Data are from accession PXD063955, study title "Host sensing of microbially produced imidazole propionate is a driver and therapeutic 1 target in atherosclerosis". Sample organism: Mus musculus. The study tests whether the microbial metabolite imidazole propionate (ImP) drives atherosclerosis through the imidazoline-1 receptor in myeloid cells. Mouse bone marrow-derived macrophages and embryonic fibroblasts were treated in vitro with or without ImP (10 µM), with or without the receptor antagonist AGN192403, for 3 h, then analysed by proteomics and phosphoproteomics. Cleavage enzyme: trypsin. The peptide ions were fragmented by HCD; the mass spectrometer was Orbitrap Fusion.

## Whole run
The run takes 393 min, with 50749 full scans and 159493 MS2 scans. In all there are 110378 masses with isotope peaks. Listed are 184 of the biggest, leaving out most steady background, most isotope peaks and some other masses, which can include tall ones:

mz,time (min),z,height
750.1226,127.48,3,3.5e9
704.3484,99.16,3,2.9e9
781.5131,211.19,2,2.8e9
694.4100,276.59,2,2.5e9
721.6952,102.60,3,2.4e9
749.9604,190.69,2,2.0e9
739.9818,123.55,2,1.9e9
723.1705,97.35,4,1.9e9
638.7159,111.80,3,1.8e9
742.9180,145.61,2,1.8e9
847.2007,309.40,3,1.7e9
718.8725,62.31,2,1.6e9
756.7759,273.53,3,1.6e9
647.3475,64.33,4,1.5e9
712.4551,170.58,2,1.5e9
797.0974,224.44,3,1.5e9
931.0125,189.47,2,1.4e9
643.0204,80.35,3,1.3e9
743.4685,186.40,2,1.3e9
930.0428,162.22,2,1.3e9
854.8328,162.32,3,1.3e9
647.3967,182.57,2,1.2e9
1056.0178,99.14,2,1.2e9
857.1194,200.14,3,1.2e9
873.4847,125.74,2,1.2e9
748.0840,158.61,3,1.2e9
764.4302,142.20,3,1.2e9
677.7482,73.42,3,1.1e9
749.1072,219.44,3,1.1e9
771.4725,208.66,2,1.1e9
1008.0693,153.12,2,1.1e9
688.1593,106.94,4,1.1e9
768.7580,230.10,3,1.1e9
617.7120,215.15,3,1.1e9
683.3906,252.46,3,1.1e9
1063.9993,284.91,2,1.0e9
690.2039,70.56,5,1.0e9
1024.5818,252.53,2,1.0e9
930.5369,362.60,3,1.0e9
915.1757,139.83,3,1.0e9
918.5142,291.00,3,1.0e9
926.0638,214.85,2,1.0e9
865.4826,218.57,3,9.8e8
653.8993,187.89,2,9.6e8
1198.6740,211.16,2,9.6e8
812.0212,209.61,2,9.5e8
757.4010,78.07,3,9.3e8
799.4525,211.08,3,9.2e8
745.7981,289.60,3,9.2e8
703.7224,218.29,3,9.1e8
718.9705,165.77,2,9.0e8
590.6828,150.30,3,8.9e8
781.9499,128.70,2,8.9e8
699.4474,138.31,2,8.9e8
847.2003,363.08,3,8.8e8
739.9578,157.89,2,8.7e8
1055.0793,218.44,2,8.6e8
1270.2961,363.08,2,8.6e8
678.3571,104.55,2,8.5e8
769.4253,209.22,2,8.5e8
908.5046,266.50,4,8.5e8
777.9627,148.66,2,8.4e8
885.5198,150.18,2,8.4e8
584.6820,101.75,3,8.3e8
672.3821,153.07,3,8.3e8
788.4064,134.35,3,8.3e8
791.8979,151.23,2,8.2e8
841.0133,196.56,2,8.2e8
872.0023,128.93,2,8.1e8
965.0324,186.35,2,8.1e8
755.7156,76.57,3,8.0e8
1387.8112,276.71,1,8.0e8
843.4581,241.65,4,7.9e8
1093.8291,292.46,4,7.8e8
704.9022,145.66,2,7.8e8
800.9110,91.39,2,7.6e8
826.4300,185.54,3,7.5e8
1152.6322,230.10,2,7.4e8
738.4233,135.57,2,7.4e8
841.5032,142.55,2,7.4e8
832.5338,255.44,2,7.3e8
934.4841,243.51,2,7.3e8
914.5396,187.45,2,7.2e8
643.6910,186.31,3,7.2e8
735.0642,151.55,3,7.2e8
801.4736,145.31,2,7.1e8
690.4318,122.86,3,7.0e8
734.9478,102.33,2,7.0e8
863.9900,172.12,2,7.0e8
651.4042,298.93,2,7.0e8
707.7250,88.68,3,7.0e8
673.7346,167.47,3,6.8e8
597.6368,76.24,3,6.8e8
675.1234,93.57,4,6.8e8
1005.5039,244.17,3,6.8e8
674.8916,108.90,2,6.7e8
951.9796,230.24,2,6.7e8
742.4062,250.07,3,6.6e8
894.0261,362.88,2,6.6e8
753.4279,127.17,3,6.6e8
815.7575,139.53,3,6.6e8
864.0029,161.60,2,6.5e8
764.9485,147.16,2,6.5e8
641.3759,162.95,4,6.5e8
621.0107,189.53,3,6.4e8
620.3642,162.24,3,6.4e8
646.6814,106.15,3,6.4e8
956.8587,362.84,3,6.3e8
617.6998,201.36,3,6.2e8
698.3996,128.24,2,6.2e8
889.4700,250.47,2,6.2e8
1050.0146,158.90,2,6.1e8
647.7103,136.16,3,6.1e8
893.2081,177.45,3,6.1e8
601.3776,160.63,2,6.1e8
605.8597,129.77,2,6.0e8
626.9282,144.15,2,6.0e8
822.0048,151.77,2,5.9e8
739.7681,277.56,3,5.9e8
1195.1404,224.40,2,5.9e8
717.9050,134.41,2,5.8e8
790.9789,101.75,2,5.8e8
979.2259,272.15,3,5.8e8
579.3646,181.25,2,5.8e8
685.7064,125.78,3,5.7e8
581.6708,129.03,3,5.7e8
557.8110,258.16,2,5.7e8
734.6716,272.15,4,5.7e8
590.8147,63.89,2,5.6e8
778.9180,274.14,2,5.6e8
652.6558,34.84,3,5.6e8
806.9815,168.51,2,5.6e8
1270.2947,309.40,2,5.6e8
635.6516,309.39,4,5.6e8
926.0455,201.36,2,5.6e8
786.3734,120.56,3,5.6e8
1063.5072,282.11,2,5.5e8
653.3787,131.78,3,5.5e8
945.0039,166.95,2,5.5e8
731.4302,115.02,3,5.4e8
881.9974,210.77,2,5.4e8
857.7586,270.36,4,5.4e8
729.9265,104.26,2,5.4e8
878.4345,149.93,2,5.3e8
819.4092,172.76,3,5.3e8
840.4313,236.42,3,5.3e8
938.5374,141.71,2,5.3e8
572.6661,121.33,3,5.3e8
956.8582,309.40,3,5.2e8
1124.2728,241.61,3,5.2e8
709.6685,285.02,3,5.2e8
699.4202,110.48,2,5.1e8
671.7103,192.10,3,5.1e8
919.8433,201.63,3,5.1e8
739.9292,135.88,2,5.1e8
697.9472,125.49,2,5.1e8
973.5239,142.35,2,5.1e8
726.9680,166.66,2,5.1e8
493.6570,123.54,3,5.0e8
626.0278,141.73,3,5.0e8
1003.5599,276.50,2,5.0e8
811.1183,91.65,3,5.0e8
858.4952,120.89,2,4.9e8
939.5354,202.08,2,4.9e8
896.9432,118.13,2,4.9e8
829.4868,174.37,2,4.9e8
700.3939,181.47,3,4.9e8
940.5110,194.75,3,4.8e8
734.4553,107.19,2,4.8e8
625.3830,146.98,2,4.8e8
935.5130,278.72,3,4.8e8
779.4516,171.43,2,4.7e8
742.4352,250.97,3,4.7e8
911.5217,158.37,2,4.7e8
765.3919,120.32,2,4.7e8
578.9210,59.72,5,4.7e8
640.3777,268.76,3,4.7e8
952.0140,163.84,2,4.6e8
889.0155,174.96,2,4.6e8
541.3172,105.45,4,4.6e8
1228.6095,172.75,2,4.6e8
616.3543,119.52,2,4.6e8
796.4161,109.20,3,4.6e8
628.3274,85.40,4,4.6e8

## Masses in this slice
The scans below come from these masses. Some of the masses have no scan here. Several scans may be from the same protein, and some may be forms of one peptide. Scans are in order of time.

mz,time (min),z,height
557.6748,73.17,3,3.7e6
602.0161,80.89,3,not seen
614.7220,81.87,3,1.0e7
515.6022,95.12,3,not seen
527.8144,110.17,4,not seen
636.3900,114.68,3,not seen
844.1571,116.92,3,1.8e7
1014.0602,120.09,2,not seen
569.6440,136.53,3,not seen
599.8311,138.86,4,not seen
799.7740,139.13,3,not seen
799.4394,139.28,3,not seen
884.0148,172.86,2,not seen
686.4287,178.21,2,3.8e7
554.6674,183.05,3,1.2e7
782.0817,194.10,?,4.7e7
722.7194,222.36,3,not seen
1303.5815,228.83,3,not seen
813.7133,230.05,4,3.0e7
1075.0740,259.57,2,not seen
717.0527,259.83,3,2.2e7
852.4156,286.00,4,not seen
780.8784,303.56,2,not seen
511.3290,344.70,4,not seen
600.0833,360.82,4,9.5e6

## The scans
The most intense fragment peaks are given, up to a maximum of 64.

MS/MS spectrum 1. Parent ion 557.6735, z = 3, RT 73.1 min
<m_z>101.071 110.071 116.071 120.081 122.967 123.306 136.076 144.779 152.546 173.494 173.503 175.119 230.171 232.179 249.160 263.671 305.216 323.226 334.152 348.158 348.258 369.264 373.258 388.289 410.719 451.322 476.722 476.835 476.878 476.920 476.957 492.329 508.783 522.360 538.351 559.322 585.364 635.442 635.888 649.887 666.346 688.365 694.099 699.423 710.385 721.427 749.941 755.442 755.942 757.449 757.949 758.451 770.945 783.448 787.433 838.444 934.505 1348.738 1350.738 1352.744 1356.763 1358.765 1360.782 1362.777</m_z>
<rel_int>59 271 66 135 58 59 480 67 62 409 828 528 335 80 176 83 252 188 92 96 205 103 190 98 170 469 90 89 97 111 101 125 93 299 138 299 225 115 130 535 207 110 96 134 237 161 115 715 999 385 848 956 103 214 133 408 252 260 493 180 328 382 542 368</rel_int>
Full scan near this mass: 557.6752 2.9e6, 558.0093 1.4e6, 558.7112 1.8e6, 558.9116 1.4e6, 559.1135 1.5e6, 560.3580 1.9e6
Call: (tmtpro)-K(tmtpro)FVEGEVVR 99%
Assigned peaks: imm. F = 120.081, y1 = 175.119, cleaved tag = 305.216, b1 2+ = 369.264, y3 = 373.258, b3 2+ = 492.329, y5 = 559.322, b5 2+ = 585.364, b6 2+ = 649.887, y6 = 688.365, b7 2+ = 699.423, y7 = 787.433, y8 = 934.505

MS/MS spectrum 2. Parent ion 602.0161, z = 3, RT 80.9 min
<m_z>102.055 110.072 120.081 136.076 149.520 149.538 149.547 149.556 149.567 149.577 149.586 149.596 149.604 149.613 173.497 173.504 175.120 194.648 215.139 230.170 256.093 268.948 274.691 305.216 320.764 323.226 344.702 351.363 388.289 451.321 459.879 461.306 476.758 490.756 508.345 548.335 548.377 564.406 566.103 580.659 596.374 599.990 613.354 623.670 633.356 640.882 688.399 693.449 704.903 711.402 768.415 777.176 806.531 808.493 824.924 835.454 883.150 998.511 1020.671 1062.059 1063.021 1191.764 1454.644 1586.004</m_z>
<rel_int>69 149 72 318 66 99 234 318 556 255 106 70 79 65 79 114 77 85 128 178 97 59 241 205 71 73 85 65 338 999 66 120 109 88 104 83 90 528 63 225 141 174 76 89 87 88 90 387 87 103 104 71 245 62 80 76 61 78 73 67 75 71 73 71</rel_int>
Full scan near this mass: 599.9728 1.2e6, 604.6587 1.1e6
Call: YK(tmtpro)DGTELELK(tmtpro) 99%
Assigned peaks: imm. E = 102.055, imm. Y = 136.076, cleaved tag = 305.216, y1 = 451.321, b6-H2O 2+ = 490.756, y2 = 564.406, b2 = 596.374, y3 = 693.449, b3 = 711.402, b4 = 768.415, y4 = 806.531, b6 = 998.511

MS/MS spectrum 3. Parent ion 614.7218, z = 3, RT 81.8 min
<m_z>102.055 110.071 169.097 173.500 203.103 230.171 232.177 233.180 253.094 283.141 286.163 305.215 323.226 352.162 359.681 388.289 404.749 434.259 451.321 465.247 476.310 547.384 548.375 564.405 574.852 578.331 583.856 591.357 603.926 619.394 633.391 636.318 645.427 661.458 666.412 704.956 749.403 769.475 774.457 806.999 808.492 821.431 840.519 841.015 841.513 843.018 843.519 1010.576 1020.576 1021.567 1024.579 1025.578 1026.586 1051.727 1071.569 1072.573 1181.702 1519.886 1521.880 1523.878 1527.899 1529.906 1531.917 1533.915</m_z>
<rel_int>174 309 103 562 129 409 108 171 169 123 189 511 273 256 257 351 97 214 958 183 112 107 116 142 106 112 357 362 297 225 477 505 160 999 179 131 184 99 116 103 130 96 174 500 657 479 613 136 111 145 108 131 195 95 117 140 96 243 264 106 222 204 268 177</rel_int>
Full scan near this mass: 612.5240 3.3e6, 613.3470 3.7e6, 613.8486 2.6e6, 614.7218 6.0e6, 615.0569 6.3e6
Call: (tmtpro)-ESDIK(tmtpro)PLK(tmtpro) 99%
Assigned peaks: imm. E = 102.055, cleaved tag = 305.215, b1 = 434.259, y1 = 451.321, y4 2+ = 547.384, y2 = 564.405, b5 2+ = 591.357, y5 2+ = 603.926, b3 = 636.318, y3 = 661.458, y7 2+ = 704.956, b4 = 749.403, b5 = 1181.702

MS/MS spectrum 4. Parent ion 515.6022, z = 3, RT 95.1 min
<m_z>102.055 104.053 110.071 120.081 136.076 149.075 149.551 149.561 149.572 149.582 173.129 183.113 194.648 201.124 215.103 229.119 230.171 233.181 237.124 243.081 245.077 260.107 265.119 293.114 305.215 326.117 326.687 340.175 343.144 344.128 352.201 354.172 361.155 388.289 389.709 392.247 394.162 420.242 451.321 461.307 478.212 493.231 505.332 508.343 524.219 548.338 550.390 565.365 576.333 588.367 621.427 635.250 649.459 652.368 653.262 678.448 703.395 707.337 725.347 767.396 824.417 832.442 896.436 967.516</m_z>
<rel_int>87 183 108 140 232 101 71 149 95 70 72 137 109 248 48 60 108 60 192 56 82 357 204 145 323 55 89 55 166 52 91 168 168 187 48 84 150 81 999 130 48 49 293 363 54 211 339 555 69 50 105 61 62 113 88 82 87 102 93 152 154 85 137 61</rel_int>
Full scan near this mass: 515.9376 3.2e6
Call: MQTYEVDLNK(tmtpro) 99%
Assigned peaks: imm. E = 102.055, imm. M = 104.053, imm. Y = 136.076, b2-NH3 = 243.081, b2 = 260.107, cleaved tag = 305.215, b3-H2O = 343.144, b3-NH3 = 344.128, b3 = 361.155, internal TYE = 394.162, y1 = 451.321, internal TYEV = 493.231, b4 = 524.219, y2-NH3 = 548.338, y2 = 565.365, b5-H2O = 635.250, b5 = 653.262, y3 = 678.448

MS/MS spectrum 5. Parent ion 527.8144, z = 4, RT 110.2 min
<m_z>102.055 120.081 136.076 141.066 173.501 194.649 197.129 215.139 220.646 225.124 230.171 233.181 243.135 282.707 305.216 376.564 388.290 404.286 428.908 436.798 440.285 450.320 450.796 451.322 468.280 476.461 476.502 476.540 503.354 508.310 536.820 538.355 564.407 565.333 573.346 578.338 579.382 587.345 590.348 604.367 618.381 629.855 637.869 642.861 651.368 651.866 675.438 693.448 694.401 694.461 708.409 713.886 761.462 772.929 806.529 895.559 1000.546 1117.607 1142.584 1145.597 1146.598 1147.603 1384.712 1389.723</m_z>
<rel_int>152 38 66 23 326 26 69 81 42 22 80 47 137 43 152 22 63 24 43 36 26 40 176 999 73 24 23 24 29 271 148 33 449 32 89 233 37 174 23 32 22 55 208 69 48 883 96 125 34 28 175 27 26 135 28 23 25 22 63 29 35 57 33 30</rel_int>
Against scan 2, the neutral mass is about 304.20 Da heavier. Recurring here: scan 2's y1, y2, y3 and y4.
Call: (tmtpro)-YK(tmtpro)DGTELELK(tmtpro) 99%
Assigned peaks: imm. E = 102.055, imm. Y = 136.076, internal EL-CO = 215.139, internal EL-H2O = 225.124, internal EL = 243.135, y2 2+ = 282.707, cleaved tag = 305.216, a1 = 440.285, b2 2+ = 450.796, y1 = 451.322, b1 = 468.280, b3 2+ = 508.310, b4 2+ = 536.820, y2 = 564.407, b5-H2O 2+ = 578.338, b5 2+ = 587.345, b6-H2O 2+ = 642.861, b6 2+ = 651.866, y3-H2O = 675.438, y3 = 693.448, b7 2+ = 708.409, b8 2+ = 772.929, y4 = 806.529

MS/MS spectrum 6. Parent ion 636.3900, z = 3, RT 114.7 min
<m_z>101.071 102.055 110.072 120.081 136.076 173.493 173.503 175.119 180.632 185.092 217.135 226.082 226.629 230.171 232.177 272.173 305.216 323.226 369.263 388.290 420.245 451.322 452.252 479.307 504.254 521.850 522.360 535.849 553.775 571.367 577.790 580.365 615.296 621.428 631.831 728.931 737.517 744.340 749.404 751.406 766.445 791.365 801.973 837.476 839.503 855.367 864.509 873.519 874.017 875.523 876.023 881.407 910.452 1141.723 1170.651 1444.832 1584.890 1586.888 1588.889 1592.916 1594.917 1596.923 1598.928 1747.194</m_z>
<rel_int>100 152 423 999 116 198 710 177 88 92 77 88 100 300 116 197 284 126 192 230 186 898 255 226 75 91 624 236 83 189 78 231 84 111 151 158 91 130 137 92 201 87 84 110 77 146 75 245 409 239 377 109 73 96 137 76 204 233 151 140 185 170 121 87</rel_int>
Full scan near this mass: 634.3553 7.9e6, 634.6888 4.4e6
Call: (tmtpro)-K(tmtpro)YGLAWEK(tmtpro) 99%
Assigned peaks: imm. E = 102.055, imm. Y = 136.076, cleaved tag = 305.216, b1 2+ = 369.263, y1 = 451.322, b3 2+ = 479.307, b4 2+ = 535.849, b5 2+ = 571.367, y2 = 580.365, b7 2+ = 728.931, b1 = 737.517, y3 = 766.445, y4 = 837.476, b5 = 1141.723, y7 = 1170.651

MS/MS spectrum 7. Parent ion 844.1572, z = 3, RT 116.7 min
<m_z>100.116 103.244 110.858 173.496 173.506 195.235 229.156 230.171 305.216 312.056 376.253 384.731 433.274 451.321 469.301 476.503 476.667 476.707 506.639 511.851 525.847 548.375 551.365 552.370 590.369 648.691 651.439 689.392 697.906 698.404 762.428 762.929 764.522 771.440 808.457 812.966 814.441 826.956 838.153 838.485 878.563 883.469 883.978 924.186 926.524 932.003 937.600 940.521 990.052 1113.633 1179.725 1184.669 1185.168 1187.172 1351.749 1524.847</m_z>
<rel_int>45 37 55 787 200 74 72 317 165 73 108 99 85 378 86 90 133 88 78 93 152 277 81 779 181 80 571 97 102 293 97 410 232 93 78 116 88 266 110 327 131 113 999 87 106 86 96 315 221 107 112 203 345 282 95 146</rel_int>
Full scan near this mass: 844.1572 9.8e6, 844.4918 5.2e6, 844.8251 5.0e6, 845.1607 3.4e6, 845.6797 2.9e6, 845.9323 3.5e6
Call: (tmtpro)-AK(tmtpro)EIESEEQNLVTK(tmtpro) 99%
Assigned peaks: cleaved tag = 305.216, b1 = 376.253, y1 = 451.321, b3 2+ = 469.301, b4 2+ = 525.847, y2 = 552.370, b5 2+ = 590.369, y3 = 651.439, b7-H2O 2+ = 689.392, b7 2+ = 698.404, b8 2+ = 762.929, y4 = 764.522, b9 2+ = 826.956, precursor-H2O 3+ = 838.153, precursor-NH3 3+ = 838.485, y5 = 878.563, b10 2+ = 883.978, b11-NH3 2+ = 932.003, b3 = 937.600, b11 2+ = 940.521, b12 2+ = 990.052, b5 = 1179.725, y9 = 1351.749, b8 = 1524.847

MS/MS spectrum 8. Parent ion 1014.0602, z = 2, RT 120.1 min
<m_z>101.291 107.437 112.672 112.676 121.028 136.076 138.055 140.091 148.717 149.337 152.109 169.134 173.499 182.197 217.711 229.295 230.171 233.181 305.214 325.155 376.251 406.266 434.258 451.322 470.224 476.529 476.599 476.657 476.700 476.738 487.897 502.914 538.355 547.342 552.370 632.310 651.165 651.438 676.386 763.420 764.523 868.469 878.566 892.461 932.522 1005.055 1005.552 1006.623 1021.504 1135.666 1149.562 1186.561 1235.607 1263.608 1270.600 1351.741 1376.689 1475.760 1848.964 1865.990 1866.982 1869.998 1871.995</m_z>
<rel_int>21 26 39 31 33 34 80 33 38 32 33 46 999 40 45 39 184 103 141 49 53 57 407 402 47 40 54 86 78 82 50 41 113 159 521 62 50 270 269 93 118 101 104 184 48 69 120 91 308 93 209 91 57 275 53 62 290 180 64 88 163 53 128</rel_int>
Compared with scan 7, the neutral mass is about 503.34 Da lighter. The peaks in common include scan 7's y1, y2, y3, y4, y5 and y9. Shifted by that mass: scan 7's b3 to 434.258 (b1 here), b5 to 676.386 (b3 here), b8 to 1021.504 (b6 here).
Call: (tmtpro)-EIESEEQNLVTK(tmtpro) 99%
Assigned peaks: cleaved tag = 305.214, a1 = 406.266, b1 = 434.258, y1 = 451.322, b2 = 547.342, y2 = 552.370, y3 = 651.438, b3 = 676.386, b4 = 763.420, y4 = 764.523, y5 = 878.566, b5 = 892.461, precursor-H2O 2+ = 1005.055, precursor-NH3 2+ = 1005.552, y6 = 1006.623, b6 = 1021.504, y7 = 1135.666, b7 = 1149.562, a8 = 1235.607, b8 = 1263.608, y9 = 1351.741, b9 = 1376.689, b10 = 1475.760

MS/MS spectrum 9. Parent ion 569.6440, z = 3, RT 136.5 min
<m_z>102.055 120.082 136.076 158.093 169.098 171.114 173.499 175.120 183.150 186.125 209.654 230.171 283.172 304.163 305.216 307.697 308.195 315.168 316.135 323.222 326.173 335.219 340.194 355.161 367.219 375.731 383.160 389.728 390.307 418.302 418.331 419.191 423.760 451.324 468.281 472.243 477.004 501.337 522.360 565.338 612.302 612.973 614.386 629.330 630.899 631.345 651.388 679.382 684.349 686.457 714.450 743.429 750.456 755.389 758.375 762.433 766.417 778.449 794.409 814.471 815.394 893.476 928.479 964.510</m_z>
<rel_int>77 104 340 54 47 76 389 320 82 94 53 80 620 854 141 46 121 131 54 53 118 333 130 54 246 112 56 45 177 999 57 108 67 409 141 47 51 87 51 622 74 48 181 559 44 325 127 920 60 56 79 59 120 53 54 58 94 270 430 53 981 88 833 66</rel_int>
Call: (tmtpro)-YYYVAEYK(tmtpro) 90%
Assigned peaks: imm. E = 102.055, imm. Y = 136.076, cleaved tag = 305.216, y2 2+ = 307.697, y1 = 451.324, b1 = 468.281, y2 = 614.386, b2 = 631.345, y3 = 743.429, a3 = 766.417, b3 = 794.409, y4 = 814.471, b4 = 893.476, b5 = 964.510
Likely co-fragmented peptide: (tmtpro)-IM(ox)NVIGEPIDER [z=3] - y1 = 175.120, y2 = 304.163, y3 = 419.191, b2 = 565.338, y5 = 629.330, b3 = 679.382, y6 = 758.375, b4 = 778.449, y7 = 815.394, y8 = 928.479

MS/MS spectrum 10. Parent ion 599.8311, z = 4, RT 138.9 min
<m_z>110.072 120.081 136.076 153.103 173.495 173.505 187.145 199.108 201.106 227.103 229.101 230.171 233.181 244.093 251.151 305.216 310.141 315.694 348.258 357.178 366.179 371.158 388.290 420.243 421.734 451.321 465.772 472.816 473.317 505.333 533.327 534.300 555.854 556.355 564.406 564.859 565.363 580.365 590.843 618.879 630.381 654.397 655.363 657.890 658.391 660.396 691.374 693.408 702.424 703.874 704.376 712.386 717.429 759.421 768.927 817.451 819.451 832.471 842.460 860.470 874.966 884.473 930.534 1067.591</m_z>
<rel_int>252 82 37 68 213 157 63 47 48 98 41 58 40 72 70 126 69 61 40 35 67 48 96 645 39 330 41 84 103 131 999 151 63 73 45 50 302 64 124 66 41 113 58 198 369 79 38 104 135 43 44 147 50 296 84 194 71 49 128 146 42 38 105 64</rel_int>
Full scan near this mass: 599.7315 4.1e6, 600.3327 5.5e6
Call: (tmtpro)-DLPETLNELHLDHNK(tmtpro) 99%
Assigned peaks: imm. H = 110.072, internal PE-CO = 199.108, internal PE = 227.103, internal NE = 244.093, internal LH = 251.151, cleaved tag = 305.216, internal LNE = 357.178, internal HLD = 366.179, b1 = 420.243, y1 = 451.321, y5 2+ = 465.772, a2 = 505.333, b2 = 533.327, y6 2+ = 534.300, y2 = 565.363, y7 2+ = 590.843, b3 = 630.381, y8 2+ = 655.363, y3 = 702.424, y9-NH3 2+ = 703.874, y9-NH3 2+ 13C = 704.376, y9 2+ = 712.386, b4 = 759.421, y10 2+ = 768.927, y4 = 817.451, y11 2+ = 819.451, a5 = 832.471, b5-H2O = 842.460, b5 = 860.470, y12-H2O 2+ = 874.966, y5 = 930.534, y6 = 1067.591

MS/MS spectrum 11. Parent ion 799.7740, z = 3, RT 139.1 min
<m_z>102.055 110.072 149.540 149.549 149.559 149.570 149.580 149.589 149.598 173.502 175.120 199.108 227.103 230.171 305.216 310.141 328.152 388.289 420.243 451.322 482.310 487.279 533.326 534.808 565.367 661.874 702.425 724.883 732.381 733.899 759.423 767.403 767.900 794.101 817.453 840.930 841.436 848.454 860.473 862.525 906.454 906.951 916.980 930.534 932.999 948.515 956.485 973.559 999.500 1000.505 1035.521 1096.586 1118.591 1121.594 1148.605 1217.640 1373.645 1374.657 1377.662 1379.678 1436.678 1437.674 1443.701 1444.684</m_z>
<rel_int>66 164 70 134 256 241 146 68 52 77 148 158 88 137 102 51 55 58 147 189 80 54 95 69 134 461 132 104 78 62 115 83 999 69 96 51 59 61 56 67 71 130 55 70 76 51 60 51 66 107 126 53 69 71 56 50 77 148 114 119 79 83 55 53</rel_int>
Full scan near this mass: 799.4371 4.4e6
Call: (tmtpro)-DLPETLDELHLDHNK(tmtpro) 90%
Assigned peaks: imm. E = 102.055, imm. H = 110.072, cleaved tag = 305.216, internal PET-H2O = 310.141, internal PET = 328.152, b1 = 420.243, y1 = 451.322, b2 = 533.326, y2 = 565.367, y3 = 702.425, b4 = 759.423, precursor-NH3 3+ = 794.101, y4 = 817.453, b12 2+ = 848.454, b5 = 860.473, b13 2+ = 916.980, y5 = 930.534, y13 2+ = 932.999, b6 = 973.559, b8 = 1217.640

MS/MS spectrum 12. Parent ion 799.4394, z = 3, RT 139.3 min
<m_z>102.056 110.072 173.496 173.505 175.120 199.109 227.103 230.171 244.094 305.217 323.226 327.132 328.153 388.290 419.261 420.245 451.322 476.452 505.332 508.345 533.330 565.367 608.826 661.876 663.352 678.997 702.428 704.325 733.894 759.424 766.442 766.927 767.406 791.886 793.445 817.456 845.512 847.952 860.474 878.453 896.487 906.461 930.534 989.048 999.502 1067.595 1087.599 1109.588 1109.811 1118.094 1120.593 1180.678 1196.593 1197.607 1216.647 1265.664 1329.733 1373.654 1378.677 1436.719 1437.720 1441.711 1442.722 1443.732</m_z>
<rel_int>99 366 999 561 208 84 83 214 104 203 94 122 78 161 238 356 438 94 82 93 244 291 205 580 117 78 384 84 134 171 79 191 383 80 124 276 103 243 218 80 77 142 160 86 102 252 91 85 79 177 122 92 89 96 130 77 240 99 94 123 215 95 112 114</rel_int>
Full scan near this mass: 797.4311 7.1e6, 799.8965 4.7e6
The same neutral mass as scan 10, at another charge and at about the same time. Shared peaks include scan 10's b4, b5, y1, y2, y3, y4, y5 and y6.
Call: (tmtpro)-DLPETLNELHLDHNK(tmtpro) 99%
Assigned peaks: imm. E = 102.056, imm. H = 110.072, cleaved tag = 305.217, internal PET = 328.153, b1 = 420.245, y1 = 451.322, a2 = 505.332, b2 = 533.330, y2 = 565.367, y3 = 702.428, b10 2+ = 733.894, b4 = 759.424, precursor-H2O 3+ = 793.445, y4 = 817.456, b12 2+ = 847.952, b5 = 860.474, y5 = 930.534, y14 2+ = 989.048, y6 = 1067.595, b7 = 1087.599, y7 = 1180.678, b8 = 1216.647, b9 = 1329.733

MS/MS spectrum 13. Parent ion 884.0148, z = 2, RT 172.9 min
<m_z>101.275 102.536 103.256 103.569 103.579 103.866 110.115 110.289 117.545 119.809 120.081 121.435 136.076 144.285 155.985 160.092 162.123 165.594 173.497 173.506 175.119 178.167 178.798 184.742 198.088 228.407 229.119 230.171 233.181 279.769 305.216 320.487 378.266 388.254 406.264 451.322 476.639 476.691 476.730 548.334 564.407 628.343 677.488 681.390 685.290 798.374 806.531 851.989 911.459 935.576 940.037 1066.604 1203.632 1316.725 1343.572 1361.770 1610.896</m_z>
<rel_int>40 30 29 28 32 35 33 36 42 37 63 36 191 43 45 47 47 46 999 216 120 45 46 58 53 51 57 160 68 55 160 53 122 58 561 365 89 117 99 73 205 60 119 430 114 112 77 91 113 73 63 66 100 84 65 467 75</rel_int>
Call: (tmtpro)-TPPTMEEILK(tmtpro) 99%
Assigned peaks: cleaved tag = 305.216, a1 = 378.266, b1 = 406.264, y1 = 451.322, y2 = 564.407, y3 = 677.488, y9 2+ = 681.390, internal PPTMEE = 685.290, y4 = 806.531, y5 = 935.576, y6 = 1066.604, b8 = 1203.632, b9 = 1316.725, y9 = 1361.770

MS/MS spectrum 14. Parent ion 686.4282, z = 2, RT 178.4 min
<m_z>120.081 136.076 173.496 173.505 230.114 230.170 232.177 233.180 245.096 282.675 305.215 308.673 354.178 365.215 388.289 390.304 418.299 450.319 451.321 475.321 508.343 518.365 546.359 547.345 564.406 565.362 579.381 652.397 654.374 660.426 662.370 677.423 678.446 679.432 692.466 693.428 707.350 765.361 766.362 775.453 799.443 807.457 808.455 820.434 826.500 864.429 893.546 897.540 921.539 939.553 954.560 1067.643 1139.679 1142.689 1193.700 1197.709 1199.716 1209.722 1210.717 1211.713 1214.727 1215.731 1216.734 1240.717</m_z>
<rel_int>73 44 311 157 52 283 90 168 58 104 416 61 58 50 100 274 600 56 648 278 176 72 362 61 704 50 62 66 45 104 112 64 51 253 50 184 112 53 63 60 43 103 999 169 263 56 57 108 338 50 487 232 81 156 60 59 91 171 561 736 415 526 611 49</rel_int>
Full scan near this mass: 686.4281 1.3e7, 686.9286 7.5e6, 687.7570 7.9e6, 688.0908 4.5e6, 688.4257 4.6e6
Call: (tmtpro)-LGAFDLK(tmtpro) 98%
Assigned peaks: imm. F = 120.081, cleaved tag = 305.215, a1 = 390.304, b1 = 418.299, y1 = 451.321, b2 = 475.321, a3 = 518.365, b3 = 546.359, y2 = 564.406, precursor-H2O 2+ = 677.423, y3 = 679.432, b4 = 693.428, b5 = 808.455, y4 = 826.500, a6 = 893.546, y5 = 897.540, b6 = 921.539, y6 = 954.560

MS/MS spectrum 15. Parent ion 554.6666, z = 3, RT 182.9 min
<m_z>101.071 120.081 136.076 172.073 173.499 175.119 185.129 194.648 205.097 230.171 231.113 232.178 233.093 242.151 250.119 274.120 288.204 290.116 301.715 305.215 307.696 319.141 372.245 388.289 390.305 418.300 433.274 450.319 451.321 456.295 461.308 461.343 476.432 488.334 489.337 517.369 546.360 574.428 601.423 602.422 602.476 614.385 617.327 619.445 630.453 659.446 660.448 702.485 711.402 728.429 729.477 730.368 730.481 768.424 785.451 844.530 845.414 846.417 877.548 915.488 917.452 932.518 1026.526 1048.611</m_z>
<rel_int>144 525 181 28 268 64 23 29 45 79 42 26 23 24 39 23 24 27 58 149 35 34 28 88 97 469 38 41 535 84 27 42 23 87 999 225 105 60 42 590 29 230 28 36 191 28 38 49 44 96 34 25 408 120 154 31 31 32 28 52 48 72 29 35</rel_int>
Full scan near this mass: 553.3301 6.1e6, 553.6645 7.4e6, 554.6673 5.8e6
Call: (tmtpro)-LAIQFGNYK(tmtpro) 99%
Assigned peaks: imm. Q = 101.071, imm. F = 120.081, imm. Y = 136.076, internal GN = 172.073, internal AI = 185.129, internal FG = 205.097, internal IQ = 242.151, cleaved tag = 305.215, y2 2+ = 307.696, internal FGN = 319.141, a1 = 390.305, b1 = 418.300, y1 = 451.321, a2 = 461.343, b2 = 489.337, a3 = 574.428, b3 = 602.422, y2 = 614.385, a4 = 702.485, y3-NH3 = 711.402, y3 = 728.429, b4 = 730.481, y4-NH3 = 768.424, y4 = 785.451, b5 = 877.548, y5-NH3 = 915.488, y5 = 932.518, b7 = 1048.611

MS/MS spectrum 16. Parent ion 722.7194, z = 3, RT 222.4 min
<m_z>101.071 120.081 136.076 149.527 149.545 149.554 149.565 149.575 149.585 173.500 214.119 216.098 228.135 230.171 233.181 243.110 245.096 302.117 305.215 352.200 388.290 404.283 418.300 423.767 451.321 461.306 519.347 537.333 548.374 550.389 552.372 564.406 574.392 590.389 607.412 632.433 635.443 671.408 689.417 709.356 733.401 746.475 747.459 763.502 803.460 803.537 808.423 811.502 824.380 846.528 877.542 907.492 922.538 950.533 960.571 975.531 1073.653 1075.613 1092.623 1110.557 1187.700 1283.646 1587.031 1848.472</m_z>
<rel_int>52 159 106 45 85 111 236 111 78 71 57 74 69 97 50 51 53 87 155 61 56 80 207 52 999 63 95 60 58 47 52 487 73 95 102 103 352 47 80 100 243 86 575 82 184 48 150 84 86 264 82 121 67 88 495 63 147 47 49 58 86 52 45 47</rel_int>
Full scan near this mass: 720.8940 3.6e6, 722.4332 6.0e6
Call: (tmtpro)-VGINDFC(cam)PM(ox)GFGVK(tmtpro) picked at isotope +1 95%
Assigned peaks: imm. F = 120.081, internal PM(ox)G = 302.117, cleaved tag = 305.215, b1 = 404.283, y1 = 451.321, b2 = 461.306, y2 = 550.389, b3 = 574.392, y3-NH3 = 590.389, y3 = 607.412, b4-NH3 = 671.408, b5 = 803.460, y5 = 811.502, a6 = 922.538, b6 = 950.533, b7 = 1110.557

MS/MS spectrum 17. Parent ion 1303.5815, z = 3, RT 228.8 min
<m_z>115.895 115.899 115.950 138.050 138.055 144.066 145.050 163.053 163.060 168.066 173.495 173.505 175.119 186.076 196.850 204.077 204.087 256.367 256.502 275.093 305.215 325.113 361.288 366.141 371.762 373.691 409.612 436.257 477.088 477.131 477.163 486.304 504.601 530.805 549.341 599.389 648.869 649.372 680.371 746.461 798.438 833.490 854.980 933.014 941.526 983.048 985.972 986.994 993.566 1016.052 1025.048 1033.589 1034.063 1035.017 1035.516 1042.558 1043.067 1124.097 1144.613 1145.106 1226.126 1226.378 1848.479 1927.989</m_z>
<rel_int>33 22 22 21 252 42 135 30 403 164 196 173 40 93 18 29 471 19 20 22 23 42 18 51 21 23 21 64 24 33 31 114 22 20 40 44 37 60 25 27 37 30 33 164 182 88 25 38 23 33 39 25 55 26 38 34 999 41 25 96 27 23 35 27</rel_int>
Call: (tmtpro)-MIEN(HexNAc2Hex10)GSLSFLPTLR 90%
Assigned peaks: HexNAc fragment = 138.055, HexNAc fragment = 144.066, HexNAc-2H2O = 168.066, y1 = 175.119, HexNAc-H2O = 186.076, HexNAc = 204.087, cleaved tag = 305.215, HexHexNAc = 366.141, b1 = 436.257, y4 = 486.304, b2 = 549.341, y5 = 599.389, y6 = 746.461, y7 = 833.490, Y0 2+ = 941.526, Y1 2+ = 1043.067, Y2 2+ = 1144.613

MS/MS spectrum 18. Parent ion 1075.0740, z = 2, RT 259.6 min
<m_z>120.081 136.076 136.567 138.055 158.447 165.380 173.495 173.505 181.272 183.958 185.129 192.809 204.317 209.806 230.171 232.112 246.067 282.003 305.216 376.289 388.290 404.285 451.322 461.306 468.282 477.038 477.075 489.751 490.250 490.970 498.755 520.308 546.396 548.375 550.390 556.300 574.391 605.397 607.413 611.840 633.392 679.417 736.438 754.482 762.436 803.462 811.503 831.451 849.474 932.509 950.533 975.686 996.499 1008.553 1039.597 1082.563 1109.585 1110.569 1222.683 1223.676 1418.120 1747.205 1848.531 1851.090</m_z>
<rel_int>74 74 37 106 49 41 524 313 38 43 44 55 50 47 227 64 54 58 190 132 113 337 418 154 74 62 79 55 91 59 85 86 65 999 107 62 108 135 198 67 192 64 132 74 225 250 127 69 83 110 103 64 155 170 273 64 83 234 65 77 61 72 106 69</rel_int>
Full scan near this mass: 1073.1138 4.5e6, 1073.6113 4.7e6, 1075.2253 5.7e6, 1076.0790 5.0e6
Call: (tmtpro)-VGINDFC(cam)PMGFGVK(tmtpro) 99%
Assigned peaks: imm. F = 120.081, cleaved tag = 305.216, a1 = 376.289, b1 = 404.285, y1 = 451.322, b2 = 461.306, y7 2+ = 520.308, a3 = 546.396, y2 = 550.390, b3 = 574.391, y3 = 607.413, y4 = 754.482, b5 = 803.462, y5 = 811.503, b6 = 950.533, y7 = 1039.597, a7 = 1082.563, b7 = 1110.569

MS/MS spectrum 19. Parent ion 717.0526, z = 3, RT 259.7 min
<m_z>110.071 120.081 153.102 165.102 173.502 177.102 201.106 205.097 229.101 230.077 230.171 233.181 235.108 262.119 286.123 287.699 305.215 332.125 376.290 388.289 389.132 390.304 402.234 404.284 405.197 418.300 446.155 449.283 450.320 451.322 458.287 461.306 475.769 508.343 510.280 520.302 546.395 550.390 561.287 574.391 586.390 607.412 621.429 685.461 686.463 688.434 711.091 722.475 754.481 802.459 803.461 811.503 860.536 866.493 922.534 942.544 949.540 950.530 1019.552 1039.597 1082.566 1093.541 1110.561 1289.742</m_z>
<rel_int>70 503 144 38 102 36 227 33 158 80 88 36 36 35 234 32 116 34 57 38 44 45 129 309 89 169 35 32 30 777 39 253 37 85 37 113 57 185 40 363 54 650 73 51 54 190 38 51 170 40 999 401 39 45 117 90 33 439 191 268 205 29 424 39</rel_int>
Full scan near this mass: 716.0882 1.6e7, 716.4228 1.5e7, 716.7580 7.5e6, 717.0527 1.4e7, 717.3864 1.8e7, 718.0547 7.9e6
The same neutral mass as scan 18, at another charge and at about the same time. Recurring here: that scan's b7, y1, y2, y3, y4, y5, y7 and y7 2+.
Call: (tmtpro)-VGINDFC(cam)PMGFGVK(tmtpro) 99%
Assigned peaks: imm. F = 120.081, internal GF-CO = 177.102, internal PM-CO = 201.106, internal GF = 205.097, internal PM = 229.101, internal ND = 230.077, internal GFG = 262.119, internal PMG = 286.123, cleaved tag = 305.215, a1 = 376.290, internal C(cam)PM = 389.132, b1 = 404.284, internal C(cam)PMG = 446.155, y1 = 451.322, b2 = 461.306, y7 2+ = 520.302, a3 = 546.395, y2 = 550.390, b3 = 574.391, y3 = 607.412, b4 = 688.434, y4 = 754.481, b5 = 803.461, y5 = 811.503, a6 = 922.534, y6 = 942.544, b6 = 950.530, y7 = 1039.597, a7 = 1082.566, b7-NH3 = 1093.541, b7 = 1110.561

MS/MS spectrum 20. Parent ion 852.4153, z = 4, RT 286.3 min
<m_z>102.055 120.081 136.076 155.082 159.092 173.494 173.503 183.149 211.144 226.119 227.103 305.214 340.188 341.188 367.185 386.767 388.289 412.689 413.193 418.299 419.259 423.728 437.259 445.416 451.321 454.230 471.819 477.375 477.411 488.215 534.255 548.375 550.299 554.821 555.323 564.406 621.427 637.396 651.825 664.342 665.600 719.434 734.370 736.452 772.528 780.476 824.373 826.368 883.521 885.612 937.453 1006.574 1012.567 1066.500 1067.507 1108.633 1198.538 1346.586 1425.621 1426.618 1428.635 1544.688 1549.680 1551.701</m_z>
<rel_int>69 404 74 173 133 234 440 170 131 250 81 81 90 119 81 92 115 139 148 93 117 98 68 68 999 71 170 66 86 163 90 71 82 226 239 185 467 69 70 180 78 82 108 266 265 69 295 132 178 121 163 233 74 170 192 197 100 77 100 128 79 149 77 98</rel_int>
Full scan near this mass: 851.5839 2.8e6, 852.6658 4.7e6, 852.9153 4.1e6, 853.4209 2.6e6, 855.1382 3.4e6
Call: (tmtpro)-NMNC(cam)IEMGGNPLENSGFEPGAFDGLK(tmtpro) 99%
Assigned peaks: imm. E = 102.055, imm. F = 120.081, internal PG = 155.082, internal PL-CO = 183.149, internal PL = 211.144, internal PGA = 226.119, internal EP = 227.103, cleaved tag = 305.214, internal PLE = 340.188, b1 = 419.259, y1 = 451.321, internal NPLE = 454.230, internal PGAFD = 488.215, b2 = 550.299, y8 2+ = 554.821, y8 2+ 13C = 555.323, y2 = 564.406, y3 = 621.427, b3 = 664.342, y4-NH3 = 719.434, y4 = 736.452, b4 = 824.373, y5 = 883.521, b5 = 937.453, b6 = 1066.500, b6 13C = 1067.507, y8 = 1108.633, b10 = 1425.621, b10 13C = 1426.618

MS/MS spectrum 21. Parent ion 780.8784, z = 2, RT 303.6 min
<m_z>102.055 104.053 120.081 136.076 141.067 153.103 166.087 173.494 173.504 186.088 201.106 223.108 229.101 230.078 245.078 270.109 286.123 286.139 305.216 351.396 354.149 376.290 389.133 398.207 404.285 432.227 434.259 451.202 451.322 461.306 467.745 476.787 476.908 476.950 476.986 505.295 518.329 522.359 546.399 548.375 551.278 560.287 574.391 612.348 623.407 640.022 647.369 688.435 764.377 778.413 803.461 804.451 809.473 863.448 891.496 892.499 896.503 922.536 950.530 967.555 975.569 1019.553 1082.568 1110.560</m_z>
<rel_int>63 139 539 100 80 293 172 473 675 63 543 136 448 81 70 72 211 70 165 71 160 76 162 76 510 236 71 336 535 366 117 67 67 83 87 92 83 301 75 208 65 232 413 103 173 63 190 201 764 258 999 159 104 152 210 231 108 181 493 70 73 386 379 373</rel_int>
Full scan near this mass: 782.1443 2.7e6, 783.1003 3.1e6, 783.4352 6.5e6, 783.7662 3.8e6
Compared with scan 18, this peptide measures about 588.39 Da lighter. Recurring here: scan 18's b1, b2, b3, b5, b6 and b7. Moved by the same mass: that scan's y4 to 166.087 (y1 here), y5 to 223.108 (y2 here), y7 to 451.202 (y4 here).
Call: (tmtpro)-VGINDFC(cam)PMGF 99%
Assigned peaks: imm. M = 104.053, imm. F = 120.081, y1 = 166.087, y2 = 223.108, internal PMG = 286.123, cleaved tag = 305.216, y3 = 354.149, a1 = 376.290, internal C(cam)PM = 389.133, b1 = 404.285, y4 = 451.202, b2 = 461.306, a3 = 546.399, b3 = 574.391, b4 = 688.435, b5 = 803.461, a6 = 922.536, b6 = 950.530, a7 = 1082.568, b7 = 1110.560

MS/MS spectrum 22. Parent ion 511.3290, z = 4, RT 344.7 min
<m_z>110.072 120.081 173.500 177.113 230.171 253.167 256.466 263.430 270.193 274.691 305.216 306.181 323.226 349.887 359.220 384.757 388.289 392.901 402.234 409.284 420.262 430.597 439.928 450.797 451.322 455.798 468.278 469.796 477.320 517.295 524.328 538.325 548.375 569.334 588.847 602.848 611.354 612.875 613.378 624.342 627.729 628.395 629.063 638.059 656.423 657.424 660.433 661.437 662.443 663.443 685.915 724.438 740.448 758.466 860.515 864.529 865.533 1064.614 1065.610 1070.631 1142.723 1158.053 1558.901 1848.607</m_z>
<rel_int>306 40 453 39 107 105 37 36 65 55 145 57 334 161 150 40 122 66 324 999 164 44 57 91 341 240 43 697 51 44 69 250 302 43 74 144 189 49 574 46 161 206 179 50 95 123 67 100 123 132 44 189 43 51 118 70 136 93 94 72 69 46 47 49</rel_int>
Call: (tmtpro)-YK(tmtpro)PLDLRPK(tmtpro) 99%
Assigned peaks: y2 2+ = 274.691, cleaved tag = 305.216, y4 2+ = 409.284, b2 2+ = 450.797, y1 = 451.322, b1 = 468.278, y2 = 548.375, b5 2+ = 613.378, y7 = 1142.723

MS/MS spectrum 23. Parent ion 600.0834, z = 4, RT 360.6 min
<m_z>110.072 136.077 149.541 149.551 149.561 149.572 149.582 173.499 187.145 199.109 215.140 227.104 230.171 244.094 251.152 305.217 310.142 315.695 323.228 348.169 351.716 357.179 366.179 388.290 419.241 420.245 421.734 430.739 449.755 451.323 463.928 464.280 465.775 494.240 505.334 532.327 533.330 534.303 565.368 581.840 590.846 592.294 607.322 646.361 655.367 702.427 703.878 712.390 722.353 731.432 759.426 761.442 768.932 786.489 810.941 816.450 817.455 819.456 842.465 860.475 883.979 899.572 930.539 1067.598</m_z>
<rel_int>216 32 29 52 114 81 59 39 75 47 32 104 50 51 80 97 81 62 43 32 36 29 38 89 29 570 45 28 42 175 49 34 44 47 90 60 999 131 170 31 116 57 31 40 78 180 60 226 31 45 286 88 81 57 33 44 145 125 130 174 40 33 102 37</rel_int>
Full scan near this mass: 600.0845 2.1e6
Call: (tmtpro)-DLPETLNELHLDHNK(tmtpro) picked at isotope +1 90%
Assigned peaks: imm. H = 110.072, internal TL-CO = 187.145, internal PE-CO = 199.109, internal TL = 215.140, internal PE = 227.104, internal NE = 244.094, internal LH = 251.152, cleaved tag = 305.217, y3 2+ = 351.716, internal LNE = 357.179, internal HLD = 366.179, b1 = 420.245, y1 = 451.323, y5 2+ = 465.775, internal NELH = 494.240, a2 = 505.334, b2 = 533.330, y6 2+ = 534.303, y2 = 565.368, y7-H2O 2+ = 581.840, y7 2+ = 590.846, y8-H2O 2+ = 646.361, y8 2+ = 655.367, y3 = 702.427, y9-NH3 2+ = 703.878, y9 2+ = 712.390, a4 = 731.432, b4 = 759.426, y10 2+ = 768.932, y11-NH3 2+ = 810.941, y4 = 817.455, y11 2+ = 819.456, b5-H2O = 842.465, b5 = 860.475, y12 2+ = 883.979, y5 = 930.539, y6 = 1067.598

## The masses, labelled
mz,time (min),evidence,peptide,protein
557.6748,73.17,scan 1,(tmtpro)-K(tmtpro)FVEGEVVR,Lbr
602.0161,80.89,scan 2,YK(tmtpro)DGTELELK(tmtpro),Lbr
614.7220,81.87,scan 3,(tmtpro)-ESDIK(tmtpro)PLK(tmtpro),Lbr
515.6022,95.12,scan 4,MQTYEVDLNK(tmtpro),Sdhb
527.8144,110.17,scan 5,(tmtpro)-YK(tmtpro)DGTELELK(tmtpro),Lbr
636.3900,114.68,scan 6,(tmtpro)-K(tmtpro)YGLAWEK(tmtpro),Lbr
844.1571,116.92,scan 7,(tmtpro)-AK(tmtpro)EIESEEQNLVTK(tmtpro),Lbr
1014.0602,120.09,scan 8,(tmtpro)-EIESEEQNLVTK(tmtpro),Lbr
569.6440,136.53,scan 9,(tmtpro)-YYYVAEYK(tmtpro),Ndufaf2
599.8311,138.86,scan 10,(tmtpro)-DLPETLNELHLDHNK(tmtpro),Bgn
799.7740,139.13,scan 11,(tmtpro)-DLPETLDELHLDHNK(tmtpro),Bgn (or a close relative)
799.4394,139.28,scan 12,(tmtpro)-DLPETLNELHLDHNK(tmtpro),Bgn
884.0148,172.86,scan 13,(tmtpro)-TPPTMEEILK(tmtpro),Ndufaf2
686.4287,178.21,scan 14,(tmtpro)-LGAFDLK(tmtpro),Lbr (or a close relative)
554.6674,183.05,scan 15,(tmtpro)-LAIQFGNYK(tmtpro),Bgn
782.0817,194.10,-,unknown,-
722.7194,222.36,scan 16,(tmtpro)-VGINDFC(cam)PM(ox)GFGVK(tmtpro) picked at isotope +1,Bgn
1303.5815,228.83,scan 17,(tmtpro)-MIEN(HexNAc2Hex10)GSLSFLPTLR,Bgn
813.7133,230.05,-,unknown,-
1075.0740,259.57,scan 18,(tmtpro)-VGINDFC(cam)PMGFGVK(tmtpro),Bgn
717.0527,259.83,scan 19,(tmtpro)-VGINDFC(cam)PMGFGVK(tmtpro),Bgn
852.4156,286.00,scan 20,(tmtpro)-NMNC(cam)IEMGGNPLENSGFEPGAFDGLK(tmtpro),Bgn
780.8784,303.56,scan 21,(tmtpro)-VGINDFC(cam)PMGF,Bgn
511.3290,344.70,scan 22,(tmtpro)-YK(tmtpro)PLDLRPK(tmtpro),Rpl35
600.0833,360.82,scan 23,(tmtpro)-DLPETLNELHLDHNK(tmtpro) picked at isotope +1,Bgn

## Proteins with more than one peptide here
- Scans 1, 2, 3, 5, 6, 7, 8 and 14: 7 peptides of Delta(14)-sterol reductase LBR (Lbr, Q3U9G9). These scans cover residues 5-13, 41-58, 187-200, 389-395 and 605-612 of its 626 residues. 1 of the peptides could also come from a close relative.
- Scans 9 and 13: 2 peptides of NADH dehydrogenase [ubiquinone] 1 alpha subcomplex assembly factor 2 (Ndufaf2, Q59J78). These scans cover residues 32-39 and 81-90 of its 168 residues.
- Scans 10, 11, 12, 15, 16, 17, 18, 19, 20, 21 and 23: 7 peptides of Biglycan (Bgn, P28653). These scans cover residues 185-210, 227-241, 268-281, 316-329 and 360-368 of its 369 residues. 1 of the peptides could also come from a close relative.